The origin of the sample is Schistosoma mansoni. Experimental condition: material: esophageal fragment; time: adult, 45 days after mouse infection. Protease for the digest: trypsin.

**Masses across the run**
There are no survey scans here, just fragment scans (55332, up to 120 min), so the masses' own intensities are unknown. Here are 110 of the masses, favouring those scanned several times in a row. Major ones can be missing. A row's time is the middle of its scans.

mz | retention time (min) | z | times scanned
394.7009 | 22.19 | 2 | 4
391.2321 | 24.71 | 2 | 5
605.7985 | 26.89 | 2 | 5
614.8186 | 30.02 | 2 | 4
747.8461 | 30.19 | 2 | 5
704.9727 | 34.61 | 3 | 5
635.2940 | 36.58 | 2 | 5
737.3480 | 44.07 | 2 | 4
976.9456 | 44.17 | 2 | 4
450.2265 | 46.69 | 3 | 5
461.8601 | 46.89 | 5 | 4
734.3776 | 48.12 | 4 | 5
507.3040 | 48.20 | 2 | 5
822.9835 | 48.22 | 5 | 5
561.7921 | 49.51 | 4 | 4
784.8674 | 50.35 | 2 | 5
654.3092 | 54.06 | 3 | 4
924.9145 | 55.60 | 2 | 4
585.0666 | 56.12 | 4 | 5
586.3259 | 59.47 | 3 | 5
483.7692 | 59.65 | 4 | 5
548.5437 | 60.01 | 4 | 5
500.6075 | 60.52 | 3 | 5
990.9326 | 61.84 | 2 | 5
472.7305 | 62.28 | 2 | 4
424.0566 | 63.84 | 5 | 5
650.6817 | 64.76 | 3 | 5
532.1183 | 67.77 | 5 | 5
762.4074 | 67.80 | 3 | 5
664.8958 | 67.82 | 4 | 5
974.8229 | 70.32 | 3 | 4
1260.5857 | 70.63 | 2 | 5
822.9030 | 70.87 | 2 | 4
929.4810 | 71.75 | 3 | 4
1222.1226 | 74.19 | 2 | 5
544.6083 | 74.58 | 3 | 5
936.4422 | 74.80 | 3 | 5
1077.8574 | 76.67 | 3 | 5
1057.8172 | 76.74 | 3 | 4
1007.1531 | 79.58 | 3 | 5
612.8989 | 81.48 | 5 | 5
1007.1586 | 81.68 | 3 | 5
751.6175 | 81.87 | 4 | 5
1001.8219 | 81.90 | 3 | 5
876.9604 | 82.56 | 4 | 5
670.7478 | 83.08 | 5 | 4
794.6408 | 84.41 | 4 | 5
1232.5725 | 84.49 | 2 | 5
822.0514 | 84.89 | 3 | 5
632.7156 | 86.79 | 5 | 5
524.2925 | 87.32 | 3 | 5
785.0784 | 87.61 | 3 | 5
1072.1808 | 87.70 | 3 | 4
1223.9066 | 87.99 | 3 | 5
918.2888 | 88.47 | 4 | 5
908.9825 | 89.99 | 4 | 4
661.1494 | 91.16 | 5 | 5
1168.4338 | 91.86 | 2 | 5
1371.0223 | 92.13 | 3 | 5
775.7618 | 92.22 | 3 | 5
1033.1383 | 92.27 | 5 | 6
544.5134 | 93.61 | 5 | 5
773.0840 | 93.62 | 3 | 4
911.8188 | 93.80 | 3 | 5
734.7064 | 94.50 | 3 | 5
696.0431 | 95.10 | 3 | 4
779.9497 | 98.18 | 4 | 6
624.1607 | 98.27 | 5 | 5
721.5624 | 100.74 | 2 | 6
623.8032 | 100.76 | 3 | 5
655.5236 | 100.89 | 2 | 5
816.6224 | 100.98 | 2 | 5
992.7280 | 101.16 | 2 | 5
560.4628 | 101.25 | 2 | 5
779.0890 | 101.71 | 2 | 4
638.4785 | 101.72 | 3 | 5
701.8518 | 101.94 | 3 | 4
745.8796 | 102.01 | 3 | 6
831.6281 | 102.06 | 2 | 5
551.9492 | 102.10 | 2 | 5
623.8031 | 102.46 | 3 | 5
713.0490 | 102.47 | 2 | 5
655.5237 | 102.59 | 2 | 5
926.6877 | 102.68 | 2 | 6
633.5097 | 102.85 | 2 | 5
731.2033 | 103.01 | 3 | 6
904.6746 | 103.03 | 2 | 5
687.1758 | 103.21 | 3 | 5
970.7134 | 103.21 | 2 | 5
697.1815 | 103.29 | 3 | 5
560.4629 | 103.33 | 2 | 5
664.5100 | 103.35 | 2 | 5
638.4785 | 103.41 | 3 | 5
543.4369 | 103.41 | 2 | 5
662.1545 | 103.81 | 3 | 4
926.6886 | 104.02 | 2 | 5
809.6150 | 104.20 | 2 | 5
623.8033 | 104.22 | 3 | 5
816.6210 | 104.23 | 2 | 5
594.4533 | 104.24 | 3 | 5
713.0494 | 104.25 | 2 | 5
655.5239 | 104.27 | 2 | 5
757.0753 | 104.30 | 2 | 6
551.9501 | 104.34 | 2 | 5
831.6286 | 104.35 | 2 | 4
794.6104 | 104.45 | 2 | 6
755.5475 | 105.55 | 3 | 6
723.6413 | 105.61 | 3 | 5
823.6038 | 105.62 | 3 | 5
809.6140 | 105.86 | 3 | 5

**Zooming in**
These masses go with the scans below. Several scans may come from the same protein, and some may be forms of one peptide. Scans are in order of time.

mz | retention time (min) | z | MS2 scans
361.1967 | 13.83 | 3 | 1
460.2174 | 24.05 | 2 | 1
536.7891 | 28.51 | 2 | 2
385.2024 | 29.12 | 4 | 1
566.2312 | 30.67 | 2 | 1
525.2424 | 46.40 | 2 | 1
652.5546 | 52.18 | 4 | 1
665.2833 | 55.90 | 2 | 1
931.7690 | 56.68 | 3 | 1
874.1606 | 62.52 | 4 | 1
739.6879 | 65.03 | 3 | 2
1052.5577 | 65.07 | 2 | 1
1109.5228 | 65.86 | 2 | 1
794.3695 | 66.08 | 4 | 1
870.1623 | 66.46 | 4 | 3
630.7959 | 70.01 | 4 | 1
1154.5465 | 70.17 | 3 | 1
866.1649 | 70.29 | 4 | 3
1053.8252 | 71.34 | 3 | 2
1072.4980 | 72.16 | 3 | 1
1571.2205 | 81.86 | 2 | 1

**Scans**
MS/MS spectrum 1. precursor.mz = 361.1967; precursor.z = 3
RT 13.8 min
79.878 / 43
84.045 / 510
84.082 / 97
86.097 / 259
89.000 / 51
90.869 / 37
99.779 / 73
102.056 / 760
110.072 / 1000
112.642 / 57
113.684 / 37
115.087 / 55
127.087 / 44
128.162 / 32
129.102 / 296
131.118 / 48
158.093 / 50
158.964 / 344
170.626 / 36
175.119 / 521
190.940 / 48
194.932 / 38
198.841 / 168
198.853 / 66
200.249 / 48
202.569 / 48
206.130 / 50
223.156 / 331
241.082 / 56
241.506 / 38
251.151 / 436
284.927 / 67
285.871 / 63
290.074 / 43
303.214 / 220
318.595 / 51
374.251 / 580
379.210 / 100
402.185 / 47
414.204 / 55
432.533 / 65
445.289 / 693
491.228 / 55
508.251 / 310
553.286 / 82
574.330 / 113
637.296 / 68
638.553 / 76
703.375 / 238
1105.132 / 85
Possible peptides:
* HIQEEAAKR (confidence 0.99)
From: threonine--tRNA ligase (A0A5K4F761)
Peak annotations:
- y1, 175.119
- y2, 303.214
- y3, 374.251
- y4, 445.289
- y5, 574.330
- y6, 703.375
- b2, 251.151
- b3, 379.210
- b4, 508.251
- b5, 637.296
- y1-NH3, 158.093
- b4-NH3, 491.228
- a2, 223.156
- E-H2O immonium, 84.045
- K-NH3 immonium, 84.082
- L/I immonium, 86.097
- E immonium, 102.056
- H immonium, 110.072

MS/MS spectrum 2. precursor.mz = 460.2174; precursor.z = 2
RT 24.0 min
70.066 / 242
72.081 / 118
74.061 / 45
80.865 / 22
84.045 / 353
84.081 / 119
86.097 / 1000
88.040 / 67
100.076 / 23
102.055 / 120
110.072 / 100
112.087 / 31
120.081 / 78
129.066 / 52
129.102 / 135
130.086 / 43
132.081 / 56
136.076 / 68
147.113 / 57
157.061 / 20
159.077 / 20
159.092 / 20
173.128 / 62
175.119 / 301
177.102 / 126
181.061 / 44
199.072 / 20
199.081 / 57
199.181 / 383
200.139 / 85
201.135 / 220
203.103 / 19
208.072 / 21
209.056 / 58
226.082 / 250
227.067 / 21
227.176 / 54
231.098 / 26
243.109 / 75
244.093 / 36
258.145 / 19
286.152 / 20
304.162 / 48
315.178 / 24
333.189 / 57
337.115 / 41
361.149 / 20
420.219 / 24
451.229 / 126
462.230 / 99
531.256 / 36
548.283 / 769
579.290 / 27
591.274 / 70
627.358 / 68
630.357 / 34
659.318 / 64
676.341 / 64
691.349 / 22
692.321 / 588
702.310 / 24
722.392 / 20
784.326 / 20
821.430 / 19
Possible peptides:
* ENQPFER (confidence 0.99)
From: threonine--tRNA ligase (A0A5K4F761)
Peak annotations:
- y1, 175.119
- y2, 304.162
- y3, 451.229
- y4, 548.283
- y5, 676.341
- b2, 244.093
- y2-H2O, 286.152
- y4-NH3, 531.256
- y5-NH3, 659.318
- b2-H2O, 226.082
- b2-NH3, 227.067
- a1, 102.055
- P immonium, 70.066
- E-H2O immonium, 84.045
- R-NH3 immonium, 112.087
- F immonium, 120.081
Likely co-fragmented peptide: LITEEASR (2+), giving b2 227.176, y3 333.189, y4 462.230, y5 591.274, y6 692.321

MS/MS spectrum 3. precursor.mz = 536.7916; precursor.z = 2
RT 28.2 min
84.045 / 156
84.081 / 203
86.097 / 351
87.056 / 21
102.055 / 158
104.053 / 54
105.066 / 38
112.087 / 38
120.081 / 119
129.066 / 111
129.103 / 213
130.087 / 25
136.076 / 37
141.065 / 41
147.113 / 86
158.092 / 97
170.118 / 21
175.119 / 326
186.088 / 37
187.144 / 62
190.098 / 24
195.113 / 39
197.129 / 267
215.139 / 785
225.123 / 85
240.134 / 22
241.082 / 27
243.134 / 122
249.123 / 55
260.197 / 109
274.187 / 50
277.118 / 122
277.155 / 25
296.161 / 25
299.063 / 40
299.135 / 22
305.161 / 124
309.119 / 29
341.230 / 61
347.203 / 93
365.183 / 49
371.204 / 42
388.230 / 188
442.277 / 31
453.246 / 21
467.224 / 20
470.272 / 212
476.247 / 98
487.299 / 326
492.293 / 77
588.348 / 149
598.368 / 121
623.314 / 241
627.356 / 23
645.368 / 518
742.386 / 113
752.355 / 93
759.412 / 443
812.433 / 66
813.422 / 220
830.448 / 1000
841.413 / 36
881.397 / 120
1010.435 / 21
Possible peptides:
* EIANGTVNVR (confidence 0.99)
From: threonine--tRNA ligase (A0A5K4F761)
Peak annotations:
- y1, 175.119
- y2, 274.187
- y3, 388.230
- y4, 487.299
- y5, 588.348
- y6, 645.368
- y7, 759.412
- y8, 830.448
- b2, 243.134
- y1-NH3, 158.092
- y3-NH3, 371.204
- y4-NH3, 470.272
- y6-H2O, 627.356
- y7-NH3, 742.386
- y8-H2O, 812.433
- y8-NH3, 813.422
- b2-H2O, 225.123
- b3-H2O, 296.161
- b5-H2O, 467.224
- a1, 102.055
- a2, 215.139
- AN internal, 186.088
- E-H2O immonium, 84.045
- L/I immonium, 86.097
- N immonium, 87.056
- R-NH3 immonium, 112.087
Likely co-fragmented peptide: RLAEKEEEFEATR (3+), giving b3 341.230, y3 347.203, y4 476.247, b5 598.368, y5 623.314, y6 752.355, y7 881.397

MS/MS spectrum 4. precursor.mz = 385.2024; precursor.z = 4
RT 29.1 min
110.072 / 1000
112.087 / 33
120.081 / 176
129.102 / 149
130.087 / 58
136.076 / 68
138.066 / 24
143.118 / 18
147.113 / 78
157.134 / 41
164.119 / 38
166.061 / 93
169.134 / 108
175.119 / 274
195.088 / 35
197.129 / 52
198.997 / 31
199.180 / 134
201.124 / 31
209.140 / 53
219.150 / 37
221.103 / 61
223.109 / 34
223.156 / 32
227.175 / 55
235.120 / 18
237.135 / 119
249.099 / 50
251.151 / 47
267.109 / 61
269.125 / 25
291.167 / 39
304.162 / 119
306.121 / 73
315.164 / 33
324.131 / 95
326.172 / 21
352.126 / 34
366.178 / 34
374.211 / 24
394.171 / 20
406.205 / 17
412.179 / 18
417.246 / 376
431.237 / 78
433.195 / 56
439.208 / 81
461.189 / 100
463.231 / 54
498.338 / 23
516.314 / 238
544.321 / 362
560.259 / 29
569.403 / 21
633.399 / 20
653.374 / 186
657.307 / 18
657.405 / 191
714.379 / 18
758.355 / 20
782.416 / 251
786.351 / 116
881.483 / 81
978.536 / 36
Possible peptides:
* VHGEHPVEHVIER (confidence 0.99)
From: threonine--tRNA ligase (A0A5K4F761)
Peak annotations:
- y1, 175.119
- y2, 304.162
- y3, 417.246
- y4, 516.314
- y5, 653.374
- y6, 782.416
- y7, 881.483
- y8, 978.536
- y11^4+, 326.172
- b2, 237.135
- b5, 560.259
- b6, 657.307
- a2, 209.140
- PV-CO internal, 169.134
- HG internal, 195.088
- PV internal, 197.129
- HP internal, 235.120
- EH-H2O internal, 249.099
- EH internal, 267.109
- HGE-H2O internal, 306.121
- HGE internal, 324.131
- VEH internal, 366.178
- HGEH internal, 461.189
- EHPV internal, 463.231
- H immonium, 110.072
- R-NH3 immonium, 112.087

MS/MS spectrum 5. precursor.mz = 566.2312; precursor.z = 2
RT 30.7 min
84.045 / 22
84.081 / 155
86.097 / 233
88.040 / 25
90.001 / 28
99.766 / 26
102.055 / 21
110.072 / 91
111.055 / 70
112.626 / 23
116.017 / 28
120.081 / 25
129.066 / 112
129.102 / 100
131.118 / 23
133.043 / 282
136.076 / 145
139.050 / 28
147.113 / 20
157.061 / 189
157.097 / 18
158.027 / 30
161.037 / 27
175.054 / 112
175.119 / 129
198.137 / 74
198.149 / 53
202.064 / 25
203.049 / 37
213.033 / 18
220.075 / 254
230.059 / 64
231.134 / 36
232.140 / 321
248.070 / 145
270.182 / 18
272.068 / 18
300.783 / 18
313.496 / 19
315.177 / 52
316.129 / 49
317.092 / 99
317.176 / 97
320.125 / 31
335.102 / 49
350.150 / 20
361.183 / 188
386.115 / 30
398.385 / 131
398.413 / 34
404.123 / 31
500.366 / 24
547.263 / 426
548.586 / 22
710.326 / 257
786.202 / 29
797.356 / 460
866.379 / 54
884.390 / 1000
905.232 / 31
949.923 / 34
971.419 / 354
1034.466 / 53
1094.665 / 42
Possible peptides:
* C(+57.02)SSSYWEGR (confidence 0.99)
From: threonine--tRNA ligase (A0A5K4F761)
Peak annotations:
- y1, 175.119
- y2, 232.140
- y3, 361.183
- y4, 547.263
- y5, 710.326
- y6, 797.356
- y7, 884.390
- y8, 971.419
- b2, 248.070
- b3, 335.102
- y7-H2O, 866.379
- b2-H2O, 230.059
- b3-H2O, 317.092
- b4-H2O, 404.123
- a1, 133.043
- a2, 220.075
- WE internal, 316.129
- YW internal, 350.150
- E-H2O immonium, 84.045
- E immonium, 102.055
- Y immonium, 136.076

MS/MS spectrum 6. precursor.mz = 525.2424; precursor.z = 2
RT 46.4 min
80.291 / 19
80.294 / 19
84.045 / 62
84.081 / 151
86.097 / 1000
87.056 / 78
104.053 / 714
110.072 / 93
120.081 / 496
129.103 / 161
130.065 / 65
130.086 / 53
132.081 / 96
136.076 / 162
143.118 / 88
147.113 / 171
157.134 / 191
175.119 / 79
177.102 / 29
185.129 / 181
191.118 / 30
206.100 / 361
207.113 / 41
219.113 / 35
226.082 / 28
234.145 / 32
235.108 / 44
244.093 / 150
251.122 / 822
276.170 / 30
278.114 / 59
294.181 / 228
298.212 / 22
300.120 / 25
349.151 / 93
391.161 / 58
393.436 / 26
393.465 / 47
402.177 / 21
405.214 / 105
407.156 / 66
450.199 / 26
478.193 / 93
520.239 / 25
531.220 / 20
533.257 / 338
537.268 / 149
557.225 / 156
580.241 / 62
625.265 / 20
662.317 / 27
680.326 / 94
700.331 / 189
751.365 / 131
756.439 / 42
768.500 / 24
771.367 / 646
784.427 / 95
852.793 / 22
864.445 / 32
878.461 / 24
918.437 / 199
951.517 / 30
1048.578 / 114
Possible peptides:
* MFAYNEFK (confidence 0.99)
From: threonine--tRNA ligase (A0A5K4F761)
Peak annotations:
- y1, 147.113
- y2, 294.181
- y4, 537.268
- y5, 700.331
- y6, 771.367
- y7, 918.437
- y1-H2O, 129.103
- y1-NH3, 130.086
- y2-H2O, 276.170
- y3-H2O, 405.214
- y4-NH3, 520.239
- a2, 251.122
- FA-CO internal, 191.118
- AY-CO internal, 207.113
- FA internal, 219.113
- NE-H2O internal, 226.082
- AY internal, 235.108
- NE internal, 244.093
- YN internal, 278.114
- AYN internal, 349.151
- NEF internal, 391.161
- YNE internal, 407.156
- AYNE internal, 478.193
- E-H2O immonium, 84.045
- K-NH3 immonium, 84.081
- N immonium, 87.056
- M immonium, 104.053
- F immonium, 120.081
- Y immonium, 136.076

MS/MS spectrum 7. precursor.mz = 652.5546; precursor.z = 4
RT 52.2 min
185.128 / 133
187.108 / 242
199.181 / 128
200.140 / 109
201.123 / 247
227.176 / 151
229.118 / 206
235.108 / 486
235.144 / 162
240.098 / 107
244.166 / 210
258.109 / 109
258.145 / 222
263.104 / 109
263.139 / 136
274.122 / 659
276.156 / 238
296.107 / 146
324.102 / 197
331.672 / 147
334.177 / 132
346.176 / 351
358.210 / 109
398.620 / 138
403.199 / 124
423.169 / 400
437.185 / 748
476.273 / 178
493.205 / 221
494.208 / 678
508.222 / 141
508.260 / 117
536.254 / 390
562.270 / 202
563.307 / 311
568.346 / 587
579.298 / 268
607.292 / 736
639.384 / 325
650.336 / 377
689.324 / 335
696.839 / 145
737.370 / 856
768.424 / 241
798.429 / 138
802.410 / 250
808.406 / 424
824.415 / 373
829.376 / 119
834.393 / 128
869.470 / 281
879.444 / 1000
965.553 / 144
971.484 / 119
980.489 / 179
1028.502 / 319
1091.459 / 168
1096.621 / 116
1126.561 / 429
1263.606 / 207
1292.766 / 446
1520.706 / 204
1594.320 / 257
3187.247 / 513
Possible peptides:
* LC(+57.02)YVALDFEQEMGTAASSSALEKS (confidence 0.90)
From: Actin-1 (P53470)
Peak annotations:
- y4, 476.273
- y8, 808.406
- y9, 879.444
- b2, 274.122
- b3, 437.185
- b4, 536.254
- b5, 607.292
- a4, 508.260
- a5, 579.298
- YVA internal, 334.177
- C(+57.02)YV internal, 423.169
- C(+57.02)YVA internal, 494.208

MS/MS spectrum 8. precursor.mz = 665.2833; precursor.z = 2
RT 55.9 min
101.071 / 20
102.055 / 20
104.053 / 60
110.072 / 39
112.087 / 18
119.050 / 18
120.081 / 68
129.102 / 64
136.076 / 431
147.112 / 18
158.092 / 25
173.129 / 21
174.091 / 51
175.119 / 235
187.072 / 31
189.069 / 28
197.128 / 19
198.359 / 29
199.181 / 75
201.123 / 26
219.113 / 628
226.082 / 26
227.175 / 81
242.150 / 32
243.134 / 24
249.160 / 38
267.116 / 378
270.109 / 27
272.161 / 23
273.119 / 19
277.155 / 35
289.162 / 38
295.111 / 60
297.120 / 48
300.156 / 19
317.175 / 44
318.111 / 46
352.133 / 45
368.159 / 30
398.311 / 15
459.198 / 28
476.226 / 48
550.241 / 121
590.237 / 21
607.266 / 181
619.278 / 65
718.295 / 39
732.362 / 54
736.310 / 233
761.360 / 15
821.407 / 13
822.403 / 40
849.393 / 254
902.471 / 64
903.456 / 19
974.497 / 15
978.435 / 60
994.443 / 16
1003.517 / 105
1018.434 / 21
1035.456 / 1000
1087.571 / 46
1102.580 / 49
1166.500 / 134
Possible peptides:
* YMGEIEMWDR (confidence 0.99)
From: threonine--tRNA ligase (A0A5K4F761)
Peak annotations:
- y1, 175.119
- y3, 476.226
- y4, 607.266
- y5, 736.310
- y6, 849.393
- y7, 978.435
- y8, 1035.456
- y9, 1166.500
- b2, 295.111
- b3, 352.133
- y1-NH3, 158.092
- y2-NH3, 273.119
- y3-NH3, 459.198
- y4-NH3, 590.237
- y5-H2O, 718.295
- y8-NH3, 1018.434
- a2, 267.116
- GE internal, 187.072
- MG internal, 189.069
- EI internal, 243.134
- GEI internal, 300.156
- MGE internal, 318.111
- E immonium, 102.055
- M immonium, 104.053
- R-NH3 immonium, 112.087
- Y immonium, 136.076

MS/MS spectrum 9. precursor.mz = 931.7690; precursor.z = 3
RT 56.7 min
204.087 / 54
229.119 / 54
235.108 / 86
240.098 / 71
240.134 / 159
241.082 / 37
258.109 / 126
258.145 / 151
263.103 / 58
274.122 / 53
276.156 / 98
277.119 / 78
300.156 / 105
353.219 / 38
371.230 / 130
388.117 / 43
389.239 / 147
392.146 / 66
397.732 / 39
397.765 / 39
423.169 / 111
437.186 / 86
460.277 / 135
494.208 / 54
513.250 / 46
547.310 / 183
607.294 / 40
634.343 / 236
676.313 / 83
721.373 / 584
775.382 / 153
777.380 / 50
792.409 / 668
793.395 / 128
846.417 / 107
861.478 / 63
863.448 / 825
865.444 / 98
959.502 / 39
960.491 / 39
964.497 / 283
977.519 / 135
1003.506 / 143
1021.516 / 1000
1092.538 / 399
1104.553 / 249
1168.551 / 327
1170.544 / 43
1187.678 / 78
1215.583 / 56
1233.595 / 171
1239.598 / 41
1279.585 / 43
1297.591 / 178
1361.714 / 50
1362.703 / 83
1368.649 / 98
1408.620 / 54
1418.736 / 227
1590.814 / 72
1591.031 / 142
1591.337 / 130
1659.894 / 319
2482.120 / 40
Possible peptides:
* EKLC(+57.02)YVALDFEQEM(+15.99)GTAASSSALEK (confidence 0.99)
From: Actin-1 (P53470)
Peak annotations:
- y2, 276.156
- y3, 389.239
- y4, 460.277
- y5, 547.310
- y6, 634.343
- y7, 721.373
- y8, 792.409
- y9, 863.448
- y10, 964.497
- y11, 1021.516
- y12, 1168.551
- y13, 1297.591
- b2, 258.145
- b3, 371.230
- b6, 793.395
- b8, 977.519
- b9, 1092.538
- b10, 1239.598
- b11, 1368.649
- y11-H2O, 1003.506
- y12-CH4SO, 1104.553
- y13-CH4SO, 1233.595
- y13-H2O, 1279.585
- y14-NH3, 1408.620
- b2-H2O, 240.134
- b3-H2O, 353.219
- b4-H2O, 513.250
- b5-H2O, 676.313
- b6-H2O, 775.382
- b7-H2O, 846.417
- b8-H2O, 959.502
- b8-NH3, 960.491
- LD internal, 229.119
- DF-CO internal, 235.108
- EQ-H2O internal, 240.098
- EQ internal, 258.109
- DF internal, 263.103
- LC(+57.02) internal, 274.122
- FE internal, 277.119
- ALD internal, 300.156
- DFE internal, 392.146
- C(+57.02)YV internal, 423.169
- LC(+57.02)Y internal, 437.186
- C(+57.02)YVA internal, 494.208

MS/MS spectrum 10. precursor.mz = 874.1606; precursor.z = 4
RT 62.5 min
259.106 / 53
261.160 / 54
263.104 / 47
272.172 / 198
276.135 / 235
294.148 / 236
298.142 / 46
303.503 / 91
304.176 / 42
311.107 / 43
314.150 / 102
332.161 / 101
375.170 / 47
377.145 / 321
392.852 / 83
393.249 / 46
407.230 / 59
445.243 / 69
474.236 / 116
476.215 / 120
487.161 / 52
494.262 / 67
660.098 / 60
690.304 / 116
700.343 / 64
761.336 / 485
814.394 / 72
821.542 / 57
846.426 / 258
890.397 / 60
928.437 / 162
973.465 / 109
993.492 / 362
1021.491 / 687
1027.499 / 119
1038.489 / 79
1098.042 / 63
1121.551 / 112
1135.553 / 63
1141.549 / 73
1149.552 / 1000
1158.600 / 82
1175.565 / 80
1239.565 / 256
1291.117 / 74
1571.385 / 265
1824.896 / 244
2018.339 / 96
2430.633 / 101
Possible peptides:
* FRC(+57.02)PEALFQPSFLGM(+15.99)EASGIHETTYNSIM(+15.99)K (confidence 0.90)
From: Actin-1 (P53470)
Peak annotations:
- y2, 294.148
- y3, 407.230
- y4, 494.262
- y8, 973.465
- y10, 1239.565
- b2, 304.176
- b5, 690.304
- b6, 761.336
- b8, 1021.491
- b9, 1149.552
- y2-H2O, 276.135
- y10-CH4SO, 1175.565
- a8, 993.492
- a9, 1121.551
- LF internal, 261.160
- PEA internal, 298.142
- PSF-H2O internal, 314.150
- PSF internal, 332.161
- PSFL internal, 445.243

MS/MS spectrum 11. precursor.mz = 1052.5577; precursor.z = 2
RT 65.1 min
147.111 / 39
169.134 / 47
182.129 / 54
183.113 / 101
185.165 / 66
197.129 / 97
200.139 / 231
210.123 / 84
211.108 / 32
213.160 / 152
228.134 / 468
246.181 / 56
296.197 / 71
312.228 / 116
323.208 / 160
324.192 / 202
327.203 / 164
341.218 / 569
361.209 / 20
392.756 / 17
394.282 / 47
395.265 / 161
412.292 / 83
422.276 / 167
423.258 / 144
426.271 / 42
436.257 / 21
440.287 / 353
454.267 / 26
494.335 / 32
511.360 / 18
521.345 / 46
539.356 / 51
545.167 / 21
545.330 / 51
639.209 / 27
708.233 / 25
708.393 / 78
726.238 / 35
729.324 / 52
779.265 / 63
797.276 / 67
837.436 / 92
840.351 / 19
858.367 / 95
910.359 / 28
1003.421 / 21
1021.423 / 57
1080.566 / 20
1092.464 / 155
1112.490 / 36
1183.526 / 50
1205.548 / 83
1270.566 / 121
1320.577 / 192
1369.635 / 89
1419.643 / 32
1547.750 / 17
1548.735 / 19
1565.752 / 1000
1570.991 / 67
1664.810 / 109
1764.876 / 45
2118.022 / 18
Possible peptides:
* QVLVVPVVSAC(+57.02)DEYAIDVK (confidence 0.99)
From: threonine--tRNA ligase (A0A5K4F761)
Peak annotations:
- y1, 147.111
- y2, 246.181
- y3, 361.209
- y5, 545.330
- y6, 708.393
- y7, 837.436
- y9, 1112.490
- y10, 1183.526
- y11, 1270.566
- y12, 1369.635
- y14, 1565.752
- y15, 1664.810
- b2, 228.134
- b3, 341.218
- b4, 440.287
- b5, 539.356
- y14-H2O, 1547.750
- y14-NH3, 1548.735
- b2-H2O, 210.123
- b2-NH3, 211.108
- b3-H2O, 323.208
- b3-NH3, 324.192
- b4-H2O, 422.276
- b4-NH3, 423.258
- b5-H2O, 521.345
- a2, 200.139
- a4, 412.292
- a5, 511.360
- VP-CO internal, 169.134
- VL-CO internal, 185.165
- VP internal, 197.129
- VL internal, 213.160
- VVP internal, 296.197
- VLV internal, 312.228
- VVPV internal, 395.265
- PVVSA internal, 454.267

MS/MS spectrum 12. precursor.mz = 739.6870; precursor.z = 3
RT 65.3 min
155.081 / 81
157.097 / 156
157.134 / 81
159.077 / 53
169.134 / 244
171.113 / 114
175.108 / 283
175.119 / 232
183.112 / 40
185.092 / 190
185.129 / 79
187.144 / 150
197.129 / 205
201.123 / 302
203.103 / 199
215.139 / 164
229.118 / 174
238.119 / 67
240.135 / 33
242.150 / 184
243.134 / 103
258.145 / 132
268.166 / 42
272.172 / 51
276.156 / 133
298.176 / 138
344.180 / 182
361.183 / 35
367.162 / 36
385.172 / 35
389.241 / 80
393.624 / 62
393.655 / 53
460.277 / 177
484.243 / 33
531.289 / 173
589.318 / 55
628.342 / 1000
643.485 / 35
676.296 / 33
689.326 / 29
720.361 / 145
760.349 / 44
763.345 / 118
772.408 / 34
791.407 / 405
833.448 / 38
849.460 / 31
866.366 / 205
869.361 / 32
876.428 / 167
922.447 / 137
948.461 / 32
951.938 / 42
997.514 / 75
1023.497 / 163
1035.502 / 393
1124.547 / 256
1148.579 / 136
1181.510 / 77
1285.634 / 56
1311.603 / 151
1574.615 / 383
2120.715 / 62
Possible peptides:
* DLYSNTVLSGGSTMYPGIADR (confidence 0.90)
From: Actin-1 (P53470)
Peak annotations:
- y1, 175.119
- y3, 361.183
- y5, 531.289
- y6, 628.342
- y7, 791.407
- y8, 922.447
- y9, 1023.497
- y13, 1311.603
- b2, 229.118
- b6-H2O, 676.296
- a2, 201.123
- LSG-H2O internal, 240.135
- GIA internal, 242.150
- LSG internal, 258.145
- PGI internal, 268.166
Likely co-fragmented peptide: TTLEENENHISDIMEALEK (3+), giving b2 203.103, y2 276.156, y3 389.241, y4 460.277, y5 589.318, y6 720.361, y7 833.448, y9 1035.502

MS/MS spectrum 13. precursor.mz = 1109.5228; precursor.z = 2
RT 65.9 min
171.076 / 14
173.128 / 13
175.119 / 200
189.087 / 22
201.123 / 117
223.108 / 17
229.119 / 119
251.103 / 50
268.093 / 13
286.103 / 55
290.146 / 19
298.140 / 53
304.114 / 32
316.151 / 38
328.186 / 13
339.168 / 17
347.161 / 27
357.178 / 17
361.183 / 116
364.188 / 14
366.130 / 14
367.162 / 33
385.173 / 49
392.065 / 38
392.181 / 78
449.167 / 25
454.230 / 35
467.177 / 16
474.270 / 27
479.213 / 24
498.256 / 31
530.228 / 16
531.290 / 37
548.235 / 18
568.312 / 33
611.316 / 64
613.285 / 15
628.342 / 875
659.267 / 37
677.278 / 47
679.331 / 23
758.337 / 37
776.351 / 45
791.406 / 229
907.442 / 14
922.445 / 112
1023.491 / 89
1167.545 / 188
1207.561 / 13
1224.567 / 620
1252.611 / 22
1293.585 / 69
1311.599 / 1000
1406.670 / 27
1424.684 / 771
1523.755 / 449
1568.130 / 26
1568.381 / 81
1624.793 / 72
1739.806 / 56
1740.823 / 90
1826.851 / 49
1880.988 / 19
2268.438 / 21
Against scan 12, the neutral mass is about 0.99 Da heavier. Recurring here: that scan's y1, y3, y5, y6, y7, y8, y9 and y13.
Possible peptides:
* DLYSN(+0.98)TVLSGGSTMYPGIADR (confidence 0.99)
From: Actin-1 (P53470)
Peak annotations:
- y1, 175.119
- y2, 290.146
- y3, 361.183
- y4, 474.270
- y5, 531.290
- y6, 628.342
- y7, 791.406
- y8, 922.445
- y9, 1023.491
- y11, 1167.545
- y12, 1224.567
- y13, 1311.599
- y14, 1424.684
- y15, 1523.755
- y16, 1624.793
- y18, 1826.851
- b2, 229.119
- b3, 392.181
- b4, 479.213
- b8, 907.442
- y6-NH3, 611.316
- y13-H2O, 1293.585
- y14-H2O, 1406.670
- b6-H2O, 677.278
- b7-H2O, 776.351
- a2, 201.123
- a3, 364.188
- ST-H2O internal, 171.076
- ST internal, 189.087
- YS-CO internal, 223.108
- YS internal, 251.103
- SN(+0.98)T-H2O internal, 286.103
- N(+0.98)TV-H2O internal, 298.140
- SN(+0.98)T internal, 304.114
- N(+0.98)TV internal, 316.151
- GIAD internal, 357.178
- YSN(+0.98) internal, 366.130
- PGIAD internal, 454.230
- YSN(+0.98)T internal, 467.177

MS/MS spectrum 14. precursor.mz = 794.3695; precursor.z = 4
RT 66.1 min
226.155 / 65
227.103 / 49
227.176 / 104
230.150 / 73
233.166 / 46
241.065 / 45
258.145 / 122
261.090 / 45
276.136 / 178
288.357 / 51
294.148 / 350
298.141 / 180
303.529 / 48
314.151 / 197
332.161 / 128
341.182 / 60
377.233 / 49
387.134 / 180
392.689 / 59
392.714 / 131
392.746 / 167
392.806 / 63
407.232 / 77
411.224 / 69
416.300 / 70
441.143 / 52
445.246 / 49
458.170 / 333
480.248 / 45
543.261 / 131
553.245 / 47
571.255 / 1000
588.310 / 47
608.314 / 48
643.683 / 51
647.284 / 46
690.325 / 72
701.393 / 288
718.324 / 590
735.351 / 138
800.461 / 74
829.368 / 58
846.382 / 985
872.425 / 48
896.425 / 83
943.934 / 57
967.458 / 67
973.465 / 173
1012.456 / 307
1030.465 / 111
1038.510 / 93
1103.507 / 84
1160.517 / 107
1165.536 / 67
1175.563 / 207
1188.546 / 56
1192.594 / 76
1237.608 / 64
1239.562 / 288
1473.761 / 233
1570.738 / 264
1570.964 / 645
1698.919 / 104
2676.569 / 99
Compared with scan 10, the neutral mass is about 319.16 Da lighter. Recurring here: that scan's y2, y3, y8 and y10.
Possible peptides:
* C(+57.02)PEALFQPSFLGMEASGIHETTYNSIM(+15.99)K (confidence 0.90)
From: Actin-1 (P53470)
Peak annotations:
- y2, 294.148
- y3, 407.232
- y5, 608.314
- y7, 872.425
- y8, 973.465
- y10, 1239.562
- b3, 387.134
- b4, 458.170
- b5, 571.255
- b6, 718.324
- b7, 846.382
- b9, 1030.465
- y2-CH4SO, 230.150
- y2-H2O, 276.136
- y9-CH4SO, 1038.510
- y10-CH4SO, 1175.563
- b5-H2O, 553.245
- b9-H2O, 1012.456
- b10-NH3, 1160.517
- a5, 543.261
- a6, 690.325
- PE internal, 227.103
- SGI internal, 258.145
- ME internal, 261.090
- PEA internal, 298.141
- PSF-H2O internal, 314.151
- PSF internal, 332.161
- PEAL internal, 411.224
- PSFL internal, 445.246

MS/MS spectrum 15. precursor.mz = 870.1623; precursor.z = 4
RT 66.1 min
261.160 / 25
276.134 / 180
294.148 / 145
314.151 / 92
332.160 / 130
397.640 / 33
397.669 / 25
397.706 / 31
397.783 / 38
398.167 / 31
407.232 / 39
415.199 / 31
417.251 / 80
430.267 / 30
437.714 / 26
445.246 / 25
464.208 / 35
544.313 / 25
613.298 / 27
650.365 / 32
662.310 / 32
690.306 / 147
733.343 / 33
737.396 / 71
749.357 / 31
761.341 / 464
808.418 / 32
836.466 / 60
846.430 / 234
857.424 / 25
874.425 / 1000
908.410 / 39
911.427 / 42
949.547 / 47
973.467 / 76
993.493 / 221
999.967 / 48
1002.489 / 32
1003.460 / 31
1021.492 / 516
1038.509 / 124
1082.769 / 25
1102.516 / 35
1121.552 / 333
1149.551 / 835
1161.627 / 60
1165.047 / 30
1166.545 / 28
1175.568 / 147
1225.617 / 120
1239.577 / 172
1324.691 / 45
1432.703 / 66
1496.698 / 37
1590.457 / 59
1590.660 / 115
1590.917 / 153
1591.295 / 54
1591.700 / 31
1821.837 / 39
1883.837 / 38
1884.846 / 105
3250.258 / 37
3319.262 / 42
Compared with scan 10, this peptide measures about 15.99 Da lighter. Shared peaks include that scan's b5, b6, b8, b9, y2, y3, y8 and y10.
Possible peptides:
* FRC(+57.02)PEALFQPSFLGMEASGIHETTYNSIM(+15.99)K (confidence 0.90)
From: Actin-1 (P53470)
Peak annotations:
- y2, 294.148
- y3, 407.232
- y8, 973.467
- y9, 1102.516
- y10, 1239.577
- y13, 1496.698
- y17, 1884.846
- y21^2+, 1165.047
- b3, 464.208
- b5, 690.306
- b6, 761.341
- b7, 874.425
- b7^2+, 437.714
- b8, 1021.492
- b9, 1149.551
- y4-CH4SO, 430.267
- y5-CH4SO, 544.313
- y7-CH4SO, 808.418
- y9-CH4SO, 1038.509
- y10-CH4SO, 1175.568
- y13-CH4SO, 1432.703
- a5, 662.310
- a6, 733.343
- a7, 846.430
- a8, 993.493
- a9, 1121.552
- LF internal, 261.160
- FQ internal, 276.134
- PSF-H2O internal, 314.151
- PSF internal, 332.160
- PSFL internal, 445.246

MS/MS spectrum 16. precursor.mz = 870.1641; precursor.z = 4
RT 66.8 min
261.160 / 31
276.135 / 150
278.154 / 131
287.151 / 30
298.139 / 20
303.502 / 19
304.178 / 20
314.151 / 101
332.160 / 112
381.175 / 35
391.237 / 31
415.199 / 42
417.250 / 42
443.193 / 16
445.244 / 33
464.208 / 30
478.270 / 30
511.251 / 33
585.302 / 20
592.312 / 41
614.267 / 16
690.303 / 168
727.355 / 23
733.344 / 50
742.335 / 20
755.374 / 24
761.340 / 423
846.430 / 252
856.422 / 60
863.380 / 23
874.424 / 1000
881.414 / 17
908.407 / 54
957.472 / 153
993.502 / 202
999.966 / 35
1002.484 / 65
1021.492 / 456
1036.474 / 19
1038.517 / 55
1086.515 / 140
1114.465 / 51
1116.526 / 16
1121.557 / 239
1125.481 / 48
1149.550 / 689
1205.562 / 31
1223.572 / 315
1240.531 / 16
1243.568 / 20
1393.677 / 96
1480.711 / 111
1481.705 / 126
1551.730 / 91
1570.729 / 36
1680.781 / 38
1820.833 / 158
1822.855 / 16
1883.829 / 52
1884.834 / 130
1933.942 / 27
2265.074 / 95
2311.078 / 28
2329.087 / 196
Same precursor as scan 15. A modification may sit on another residue here, which would move the fragments between the two sites. Shared peaks include scan 15's b3, b5, b6, b7, b8, b9 and y17.
Possible peptides:
* FRC(+57.02)PEALFQPSFLGM(+15.99)EASGIHETTYNSIMK (confidence 0.99)
From: Actin-1 (P53470)
Peak annotations:
- y2, 278.154
- y3, 391.237
- y4, 478.270
- y5, 592.312
- y6, 755.374
- y7, 856.422
- y8, 957.472
- y9, 1086.515
- y10, 1223.572
- y12, 1393.677
- y15, 1680.781
- y17, 1884.834
- y20^2+, 1116.526
- y21, 2329.087
- b2, 304.178
- b3, 464.208
- b5, 690.303
- b6, 761.340
- b6^2+, 381.175
- b7, 874.424
- b8, 1021.492
- b8^2+, 511.251
- b9, 1149.550
- b12, 1480.711
- y10-H2O, 1205.562
- y18-CH4SO, 1933.942
- y21-CH4SO, 2265.074
- y21-H2O, 2311.078
- b2-NH3, 287.151
- a6, 733.344
- a7, 846.430
- a8, 993.502
- a9, 1121.557
- LF internal, 261.160
- FQ internal, 276.135
- PEA internal, 298.139
- PSF-H2O internal, 314.151
- PSF internal, 332.160
- PSFL internal, 445.244
- b12 isotope, 1481.705

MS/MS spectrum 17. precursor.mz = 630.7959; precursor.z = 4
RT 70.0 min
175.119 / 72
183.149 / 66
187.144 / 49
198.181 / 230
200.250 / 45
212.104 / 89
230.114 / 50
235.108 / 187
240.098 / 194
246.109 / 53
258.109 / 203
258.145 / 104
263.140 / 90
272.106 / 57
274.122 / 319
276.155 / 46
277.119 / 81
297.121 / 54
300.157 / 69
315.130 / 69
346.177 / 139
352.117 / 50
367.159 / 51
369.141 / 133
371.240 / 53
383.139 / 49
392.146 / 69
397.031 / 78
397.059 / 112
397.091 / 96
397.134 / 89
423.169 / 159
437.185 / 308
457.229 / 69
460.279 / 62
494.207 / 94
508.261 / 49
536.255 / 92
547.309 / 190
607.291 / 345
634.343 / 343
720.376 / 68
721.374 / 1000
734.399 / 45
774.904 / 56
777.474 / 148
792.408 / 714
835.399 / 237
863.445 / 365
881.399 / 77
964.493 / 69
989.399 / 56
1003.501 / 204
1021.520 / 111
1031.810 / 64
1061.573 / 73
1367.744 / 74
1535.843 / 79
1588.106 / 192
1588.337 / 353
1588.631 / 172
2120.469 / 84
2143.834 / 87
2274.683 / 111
Against scan 7, the neutral mass is about 87.03 Da lighter. Recurring here: scan 7's b2, b3, b4 and b5. Moved by the same mass: scan 7's y8 to 721.374 (y7 here), y9 to 792.408 (y8 here).
Possible peptides:
* LC(+57.02)YVALDFEQEMGTAASSSALEK (confidence 0.99)
From: Actin-1 (P53470)
Peak annotations:
- y2, 276.155
- y4, 460.279
- y5, 547.309
- y6, 634.343
- y7, 721.374
- y8, 792.408
- y9, 863.445
- y10, 964.493
- y11, 1021.520
- b2, 274.122
- b3, 437.185
- b4, 536.255
- b5, 607.291
- b6, 720.376
- b7, 835.399
- y2-H2O, 258.145
- y11-H2O, 1003.501
- a4, 508.261
- GTA-H2O internal, 212.104
- GTA internal, 230.114
- EQ-H2O internal, 240.098
- ASS internal, 246.109
- EQ internal, 258.109
- YV internal, 263.140
- FE internal, 277.119
- ALD internal, 300.157
- DFE internal, 392.146
- C(+57.02)YV internal, 423.169
- C(+57.02)YVA internal, 494.207

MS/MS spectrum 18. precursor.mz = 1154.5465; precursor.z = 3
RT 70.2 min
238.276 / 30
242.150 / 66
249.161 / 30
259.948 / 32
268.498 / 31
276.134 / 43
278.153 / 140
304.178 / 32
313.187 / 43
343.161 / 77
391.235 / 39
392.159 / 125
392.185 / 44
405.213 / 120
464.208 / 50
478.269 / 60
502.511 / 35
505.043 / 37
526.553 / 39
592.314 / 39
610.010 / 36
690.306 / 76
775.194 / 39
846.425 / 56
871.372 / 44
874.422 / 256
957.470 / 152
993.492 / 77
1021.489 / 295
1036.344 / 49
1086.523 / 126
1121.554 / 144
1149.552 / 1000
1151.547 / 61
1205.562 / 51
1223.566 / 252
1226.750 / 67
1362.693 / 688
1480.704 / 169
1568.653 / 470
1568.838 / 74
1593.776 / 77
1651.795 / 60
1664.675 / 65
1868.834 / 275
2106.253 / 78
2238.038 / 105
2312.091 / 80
Compared with scan 15, this peptide measures about 16.00 Da lighter. The peaks in common include scan 15's b3, b5, b7, b8 and b9. Shifted by that mass: scan 15's y2 to 278.153, y3 to 391.235, y8 to 957.470, y9 to 1086.523, y10 to 1223.566.
Possible peptides:
* FRC(+57.02)PEALFQPSFLGMEASGIHETTYNSIMK (confidence 0.99)
From: Actin-1 (P53470)
Peak annotations:
- y2, 278.153
- y3, 391.235
- y4, 478.269
- y5, 592.314
- y8, 957.470
- y9, 1086.523
- y10, 1223.566
- y17, 1868.834
- b2, 304.178
- b3, 464.208
- b5, 690.306
- b7, 874.422
- b8, 1021.489
- b9, 1149.552
- b12, 1480.704
- b13, 1593.776
- y10-H2O, 1205.562
- a7, 846.425
- a8, 993.492
- a9, 1121.554
- FQ internal, 276.134
- SFLG internal, 405.213

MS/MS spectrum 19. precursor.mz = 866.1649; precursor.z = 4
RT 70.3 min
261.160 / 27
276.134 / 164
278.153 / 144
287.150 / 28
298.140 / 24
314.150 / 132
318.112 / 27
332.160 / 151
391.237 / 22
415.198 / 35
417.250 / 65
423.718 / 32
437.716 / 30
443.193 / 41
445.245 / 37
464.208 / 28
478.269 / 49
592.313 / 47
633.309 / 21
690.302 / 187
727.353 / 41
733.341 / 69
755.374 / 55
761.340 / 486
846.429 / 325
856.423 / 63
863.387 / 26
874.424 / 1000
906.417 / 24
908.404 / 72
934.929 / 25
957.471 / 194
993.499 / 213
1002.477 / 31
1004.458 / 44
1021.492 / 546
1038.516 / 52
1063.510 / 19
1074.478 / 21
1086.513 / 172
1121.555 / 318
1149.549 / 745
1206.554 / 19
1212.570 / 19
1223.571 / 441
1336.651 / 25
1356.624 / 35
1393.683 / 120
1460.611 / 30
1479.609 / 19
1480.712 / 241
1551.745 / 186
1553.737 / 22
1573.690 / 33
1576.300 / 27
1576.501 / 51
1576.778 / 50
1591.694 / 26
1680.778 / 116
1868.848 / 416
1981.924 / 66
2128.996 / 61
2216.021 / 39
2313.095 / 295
The same neutral mass as scan 18, at another charge and at about the same time. The peaks in common include scan 18's y2, y3, y4, y5, y8, y9, y10 and y17.
Possible peptides:
* FRC(+57.02)PEALFQPSFLGMEASGIHETTYNSIMK (confidence 0.99)
From: Actin-1 (P53470)
Peak annotations:
- y2, 278.153
- y3, 391.237
- y4, 478.269
- y5, 592.313
- y6, 755.374
- y7, 856.423
- y8, 957.471
- y9, 1086.513
- y10, 1223.571
- y11, 1336.651
- y12, 1393.683
- y14, 1551.745
- y15, 1680.778
- y16^2+, 906.417
- y17, 1868.848
- y17^2+, 934.929
- y19, 2128.996
- y20, 2216.021
- y21, 2313.095
- b3, 464.208
- b5, 690.302
- b6, 761.340
- b7, 874.424
- b7^2+, 437.716
- b8, 1021.492
- b9, 1149.549
- b12, 1480.712
- b17, 1981.924
- y10-NH3, 1206.554
- y22-NH3^2+, 1212.570
- b2-NH3, 287.150
- b8-NH3, 1004.458
- a6, 733.341
- a7, 846.429
- a8, 993.499
- a9, 1121.555
- LF internal, 261.160
- FQ internal, 276.134
- PEA internal, 298.140
- PSF-H2O internal, 314.150
- GME internal, 318.112
- PSF internal, 332.160
- PSFL internal, 445.245
- PSFLGM internal, 633.309

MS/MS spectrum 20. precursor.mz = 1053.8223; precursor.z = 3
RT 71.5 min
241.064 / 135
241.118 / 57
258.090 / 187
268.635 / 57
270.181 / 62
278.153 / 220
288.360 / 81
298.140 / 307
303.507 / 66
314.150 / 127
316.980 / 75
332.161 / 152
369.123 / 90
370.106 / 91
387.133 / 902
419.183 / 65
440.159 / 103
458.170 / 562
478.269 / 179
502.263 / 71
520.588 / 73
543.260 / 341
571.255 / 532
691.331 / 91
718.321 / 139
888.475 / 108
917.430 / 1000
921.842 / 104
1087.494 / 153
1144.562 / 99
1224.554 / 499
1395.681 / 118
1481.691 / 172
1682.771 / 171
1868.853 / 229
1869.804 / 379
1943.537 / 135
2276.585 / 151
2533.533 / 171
Compared with scan 14, this peptide measures about 15.00 Da lighter. Recurring here: scan 14's b3, b4, b5 and b6. Moved by the same mass: scan 14's y10 to 1224.554.
Possible peptides:
* C(+57.02)PEALFQPSFLGMEASGIHETTYN(+0.98)SIMK (confidence 0.85)
From: Actin-1 (P53470)
Peak annotations:
- y2, 278.153
- y4, 478.269
- y9, 1087.494
- y10, 1224.554
- y13, 1481.691
- b2, 258.090
- b3, 387.133
- b4, 458.170
- b5, 571.255
- b6, 718.321
- b3-H2O, 369.123
- b4-H2O, 440.159
- a5, 543.260
- PEA internal, 298.140
- PSF-H2O internal, 314.150
- PSF internal, 332.161
- PSFLG internal, 502.263

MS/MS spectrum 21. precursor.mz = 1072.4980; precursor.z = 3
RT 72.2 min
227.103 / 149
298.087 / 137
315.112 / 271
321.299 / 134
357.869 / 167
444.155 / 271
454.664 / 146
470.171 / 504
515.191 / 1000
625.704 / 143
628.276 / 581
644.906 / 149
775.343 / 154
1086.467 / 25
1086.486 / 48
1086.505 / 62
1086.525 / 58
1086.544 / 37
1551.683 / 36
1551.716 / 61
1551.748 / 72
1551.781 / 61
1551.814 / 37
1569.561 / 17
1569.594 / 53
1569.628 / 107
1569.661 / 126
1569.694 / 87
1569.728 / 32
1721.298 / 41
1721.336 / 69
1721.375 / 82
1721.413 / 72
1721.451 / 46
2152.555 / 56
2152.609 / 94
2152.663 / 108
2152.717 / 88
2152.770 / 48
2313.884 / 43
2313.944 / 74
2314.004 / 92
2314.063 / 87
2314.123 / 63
Possible peptides:
* (+57.02)-C(+57.02)PEALFQPSFLGMEASGIHETTYNSIMK (confidence 0.40)
From: Actin-1 (P53470), if the peptide is right
Peak annotations:
- y9, 1086.505
- y14, 1551.748
- b2, 315.112
- b3, 444.155
- b4, 515.191
- b5, 628.276
- b6, 775.343
- PE internal, 227.103

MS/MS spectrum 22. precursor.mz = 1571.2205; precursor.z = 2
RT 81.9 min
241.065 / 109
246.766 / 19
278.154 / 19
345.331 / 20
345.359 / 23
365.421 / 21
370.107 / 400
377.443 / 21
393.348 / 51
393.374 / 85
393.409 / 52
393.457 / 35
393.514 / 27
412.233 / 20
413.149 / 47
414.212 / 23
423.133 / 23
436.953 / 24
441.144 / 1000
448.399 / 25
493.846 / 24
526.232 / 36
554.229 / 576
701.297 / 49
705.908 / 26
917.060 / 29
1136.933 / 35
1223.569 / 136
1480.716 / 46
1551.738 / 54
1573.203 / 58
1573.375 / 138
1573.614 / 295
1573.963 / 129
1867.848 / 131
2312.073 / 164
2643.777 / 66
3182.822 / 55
Possible peptides:
* C(+39.99)PEALFQPSFLGMEASGIHETTYNSIMK (confidence 0.40)
From: Actin-1 (P53470), if the peptide is right
Peak annotations:
- y2, 278.154
- y10, 1223.569
- y13, 1480.716
- y14, 1551.738
- b2, 241.065
- b3, 370.107
- b4, 441.144
- b5, 554.229
- b6, 701.297
- b4-H2O, 423.133
- a4, 413.149
- a5, 526.232

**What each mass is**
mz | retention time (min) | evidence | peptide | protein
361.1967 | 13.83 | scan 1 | HIQEEAAKR | threonine--tRNA ligase (A0A5K4F761)
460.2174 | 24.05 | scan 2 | ENQPFER | threonine--tRNA ligase (A0A5K4F761)
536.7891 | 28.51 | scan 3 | EIANGTVNVR | threonine--tRNA ligase (A0A5K4F761)
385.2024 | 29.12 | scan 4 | VHGEHPVEHVIER | threonine--tRNA ligase (A0A5K4F761)
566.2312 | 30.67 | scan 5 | C(+57.02)SSSYWEGR | threonine--tRNA ligase (A0A5K4F761)
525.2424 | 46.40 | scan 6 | MFAYNEFK | threonine--tRNA ligase (A0A5K4F761)
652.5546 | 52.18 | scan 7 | LC(+57.02)YVALDFEQEMGTAASSSALEKS | Actin-1 (P53470)
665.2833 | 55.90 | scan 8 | YMGEIEMWDR | threonine--tRNA ligase (A0A5K4F761)
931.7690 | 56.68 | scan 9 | EKLC(+57.02)YVALDFEQEM(+15.99)GTAASSSALEK | Actin-1 (P53470)
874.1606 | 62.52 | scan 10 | FRC(+57.02)PEALFQPSFLGM(+15.99)EASGIHETTYNSIM(+15.99)K | Actin-1 (P53470)
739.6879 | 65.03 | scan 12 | DLYSNTVLSGGSTMYPGIADR | Actin-1 (P53470)
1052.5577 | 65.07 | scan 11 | QVLVVPVVSAC(+57.02)DEYAIDVK | threonine--tRNA ligase (A0A5K4F761)
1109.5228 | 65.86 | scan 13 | DLYSN(+0.98)TVLSGGSTMYPGIADR | Actin-1 (P53470)
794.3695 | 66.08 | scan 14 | C(+57.02)PEALFQPSFLGMEASGIHETTYNSIM(+15.99)K | Actin-1 (P53470)
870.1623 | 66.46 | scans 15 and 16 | FRC(+57.02)PEALFQPSFLGM(+15.99)EASGIHETTYNSIMK | Actin-1 (P53470)
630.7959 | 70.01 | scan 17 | LC(+57.02)YVALDFEQEMGTAASSSALEK | Actin-1 (P53470)
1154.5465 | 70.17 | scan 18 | FRC(+57.02)PEALFQPSFLGMEASGIHETTYNSIMK | Actin-1 (P53470)
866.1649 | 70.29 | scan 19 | FRC(+57.02)PEALFQPSFLGMEASGIHETTYNSIMK | Actin-1 (P53470)
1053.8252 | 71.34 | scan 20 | C(+57.02)PEALFQPSFLGMEASGIHETTYN(+0.98)SIMK | Actin-1 (P53470)
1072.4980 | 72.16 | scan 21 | (+57.02)-C(+57.02)PEALFQPSFLGMEASGIHETTYNSIMK (only a guess) | Actin-1 (P53470), if the peptide is right
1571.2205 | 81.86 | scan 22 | C(+39.99)PEALFQPSFLGMEASGIHETTYNSIMK (only a guess) | Actin-1 (P53470), if the peptide is right

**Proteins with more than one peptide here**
- Scans 1, 2, 3, 4, 5, 6, 8 and 11: 8 peptides of threonine--tRNA ligase (A0A5K4F761). These scans cover residues 183-189, 200-207, 251-259, 284-292, 476-485, 622-640, 682-691 and 697-709 of its 725 residues.
- Scans 7, 9, 10, 12, 13, 14, 15, 16, 17, 18, 19 and 20: 6 peptides of Actin-1 (P53470). These scans cover residues 215-240, 256-285 and 293-313 of its 376 residues. Scans 21 and 22 may belong here too.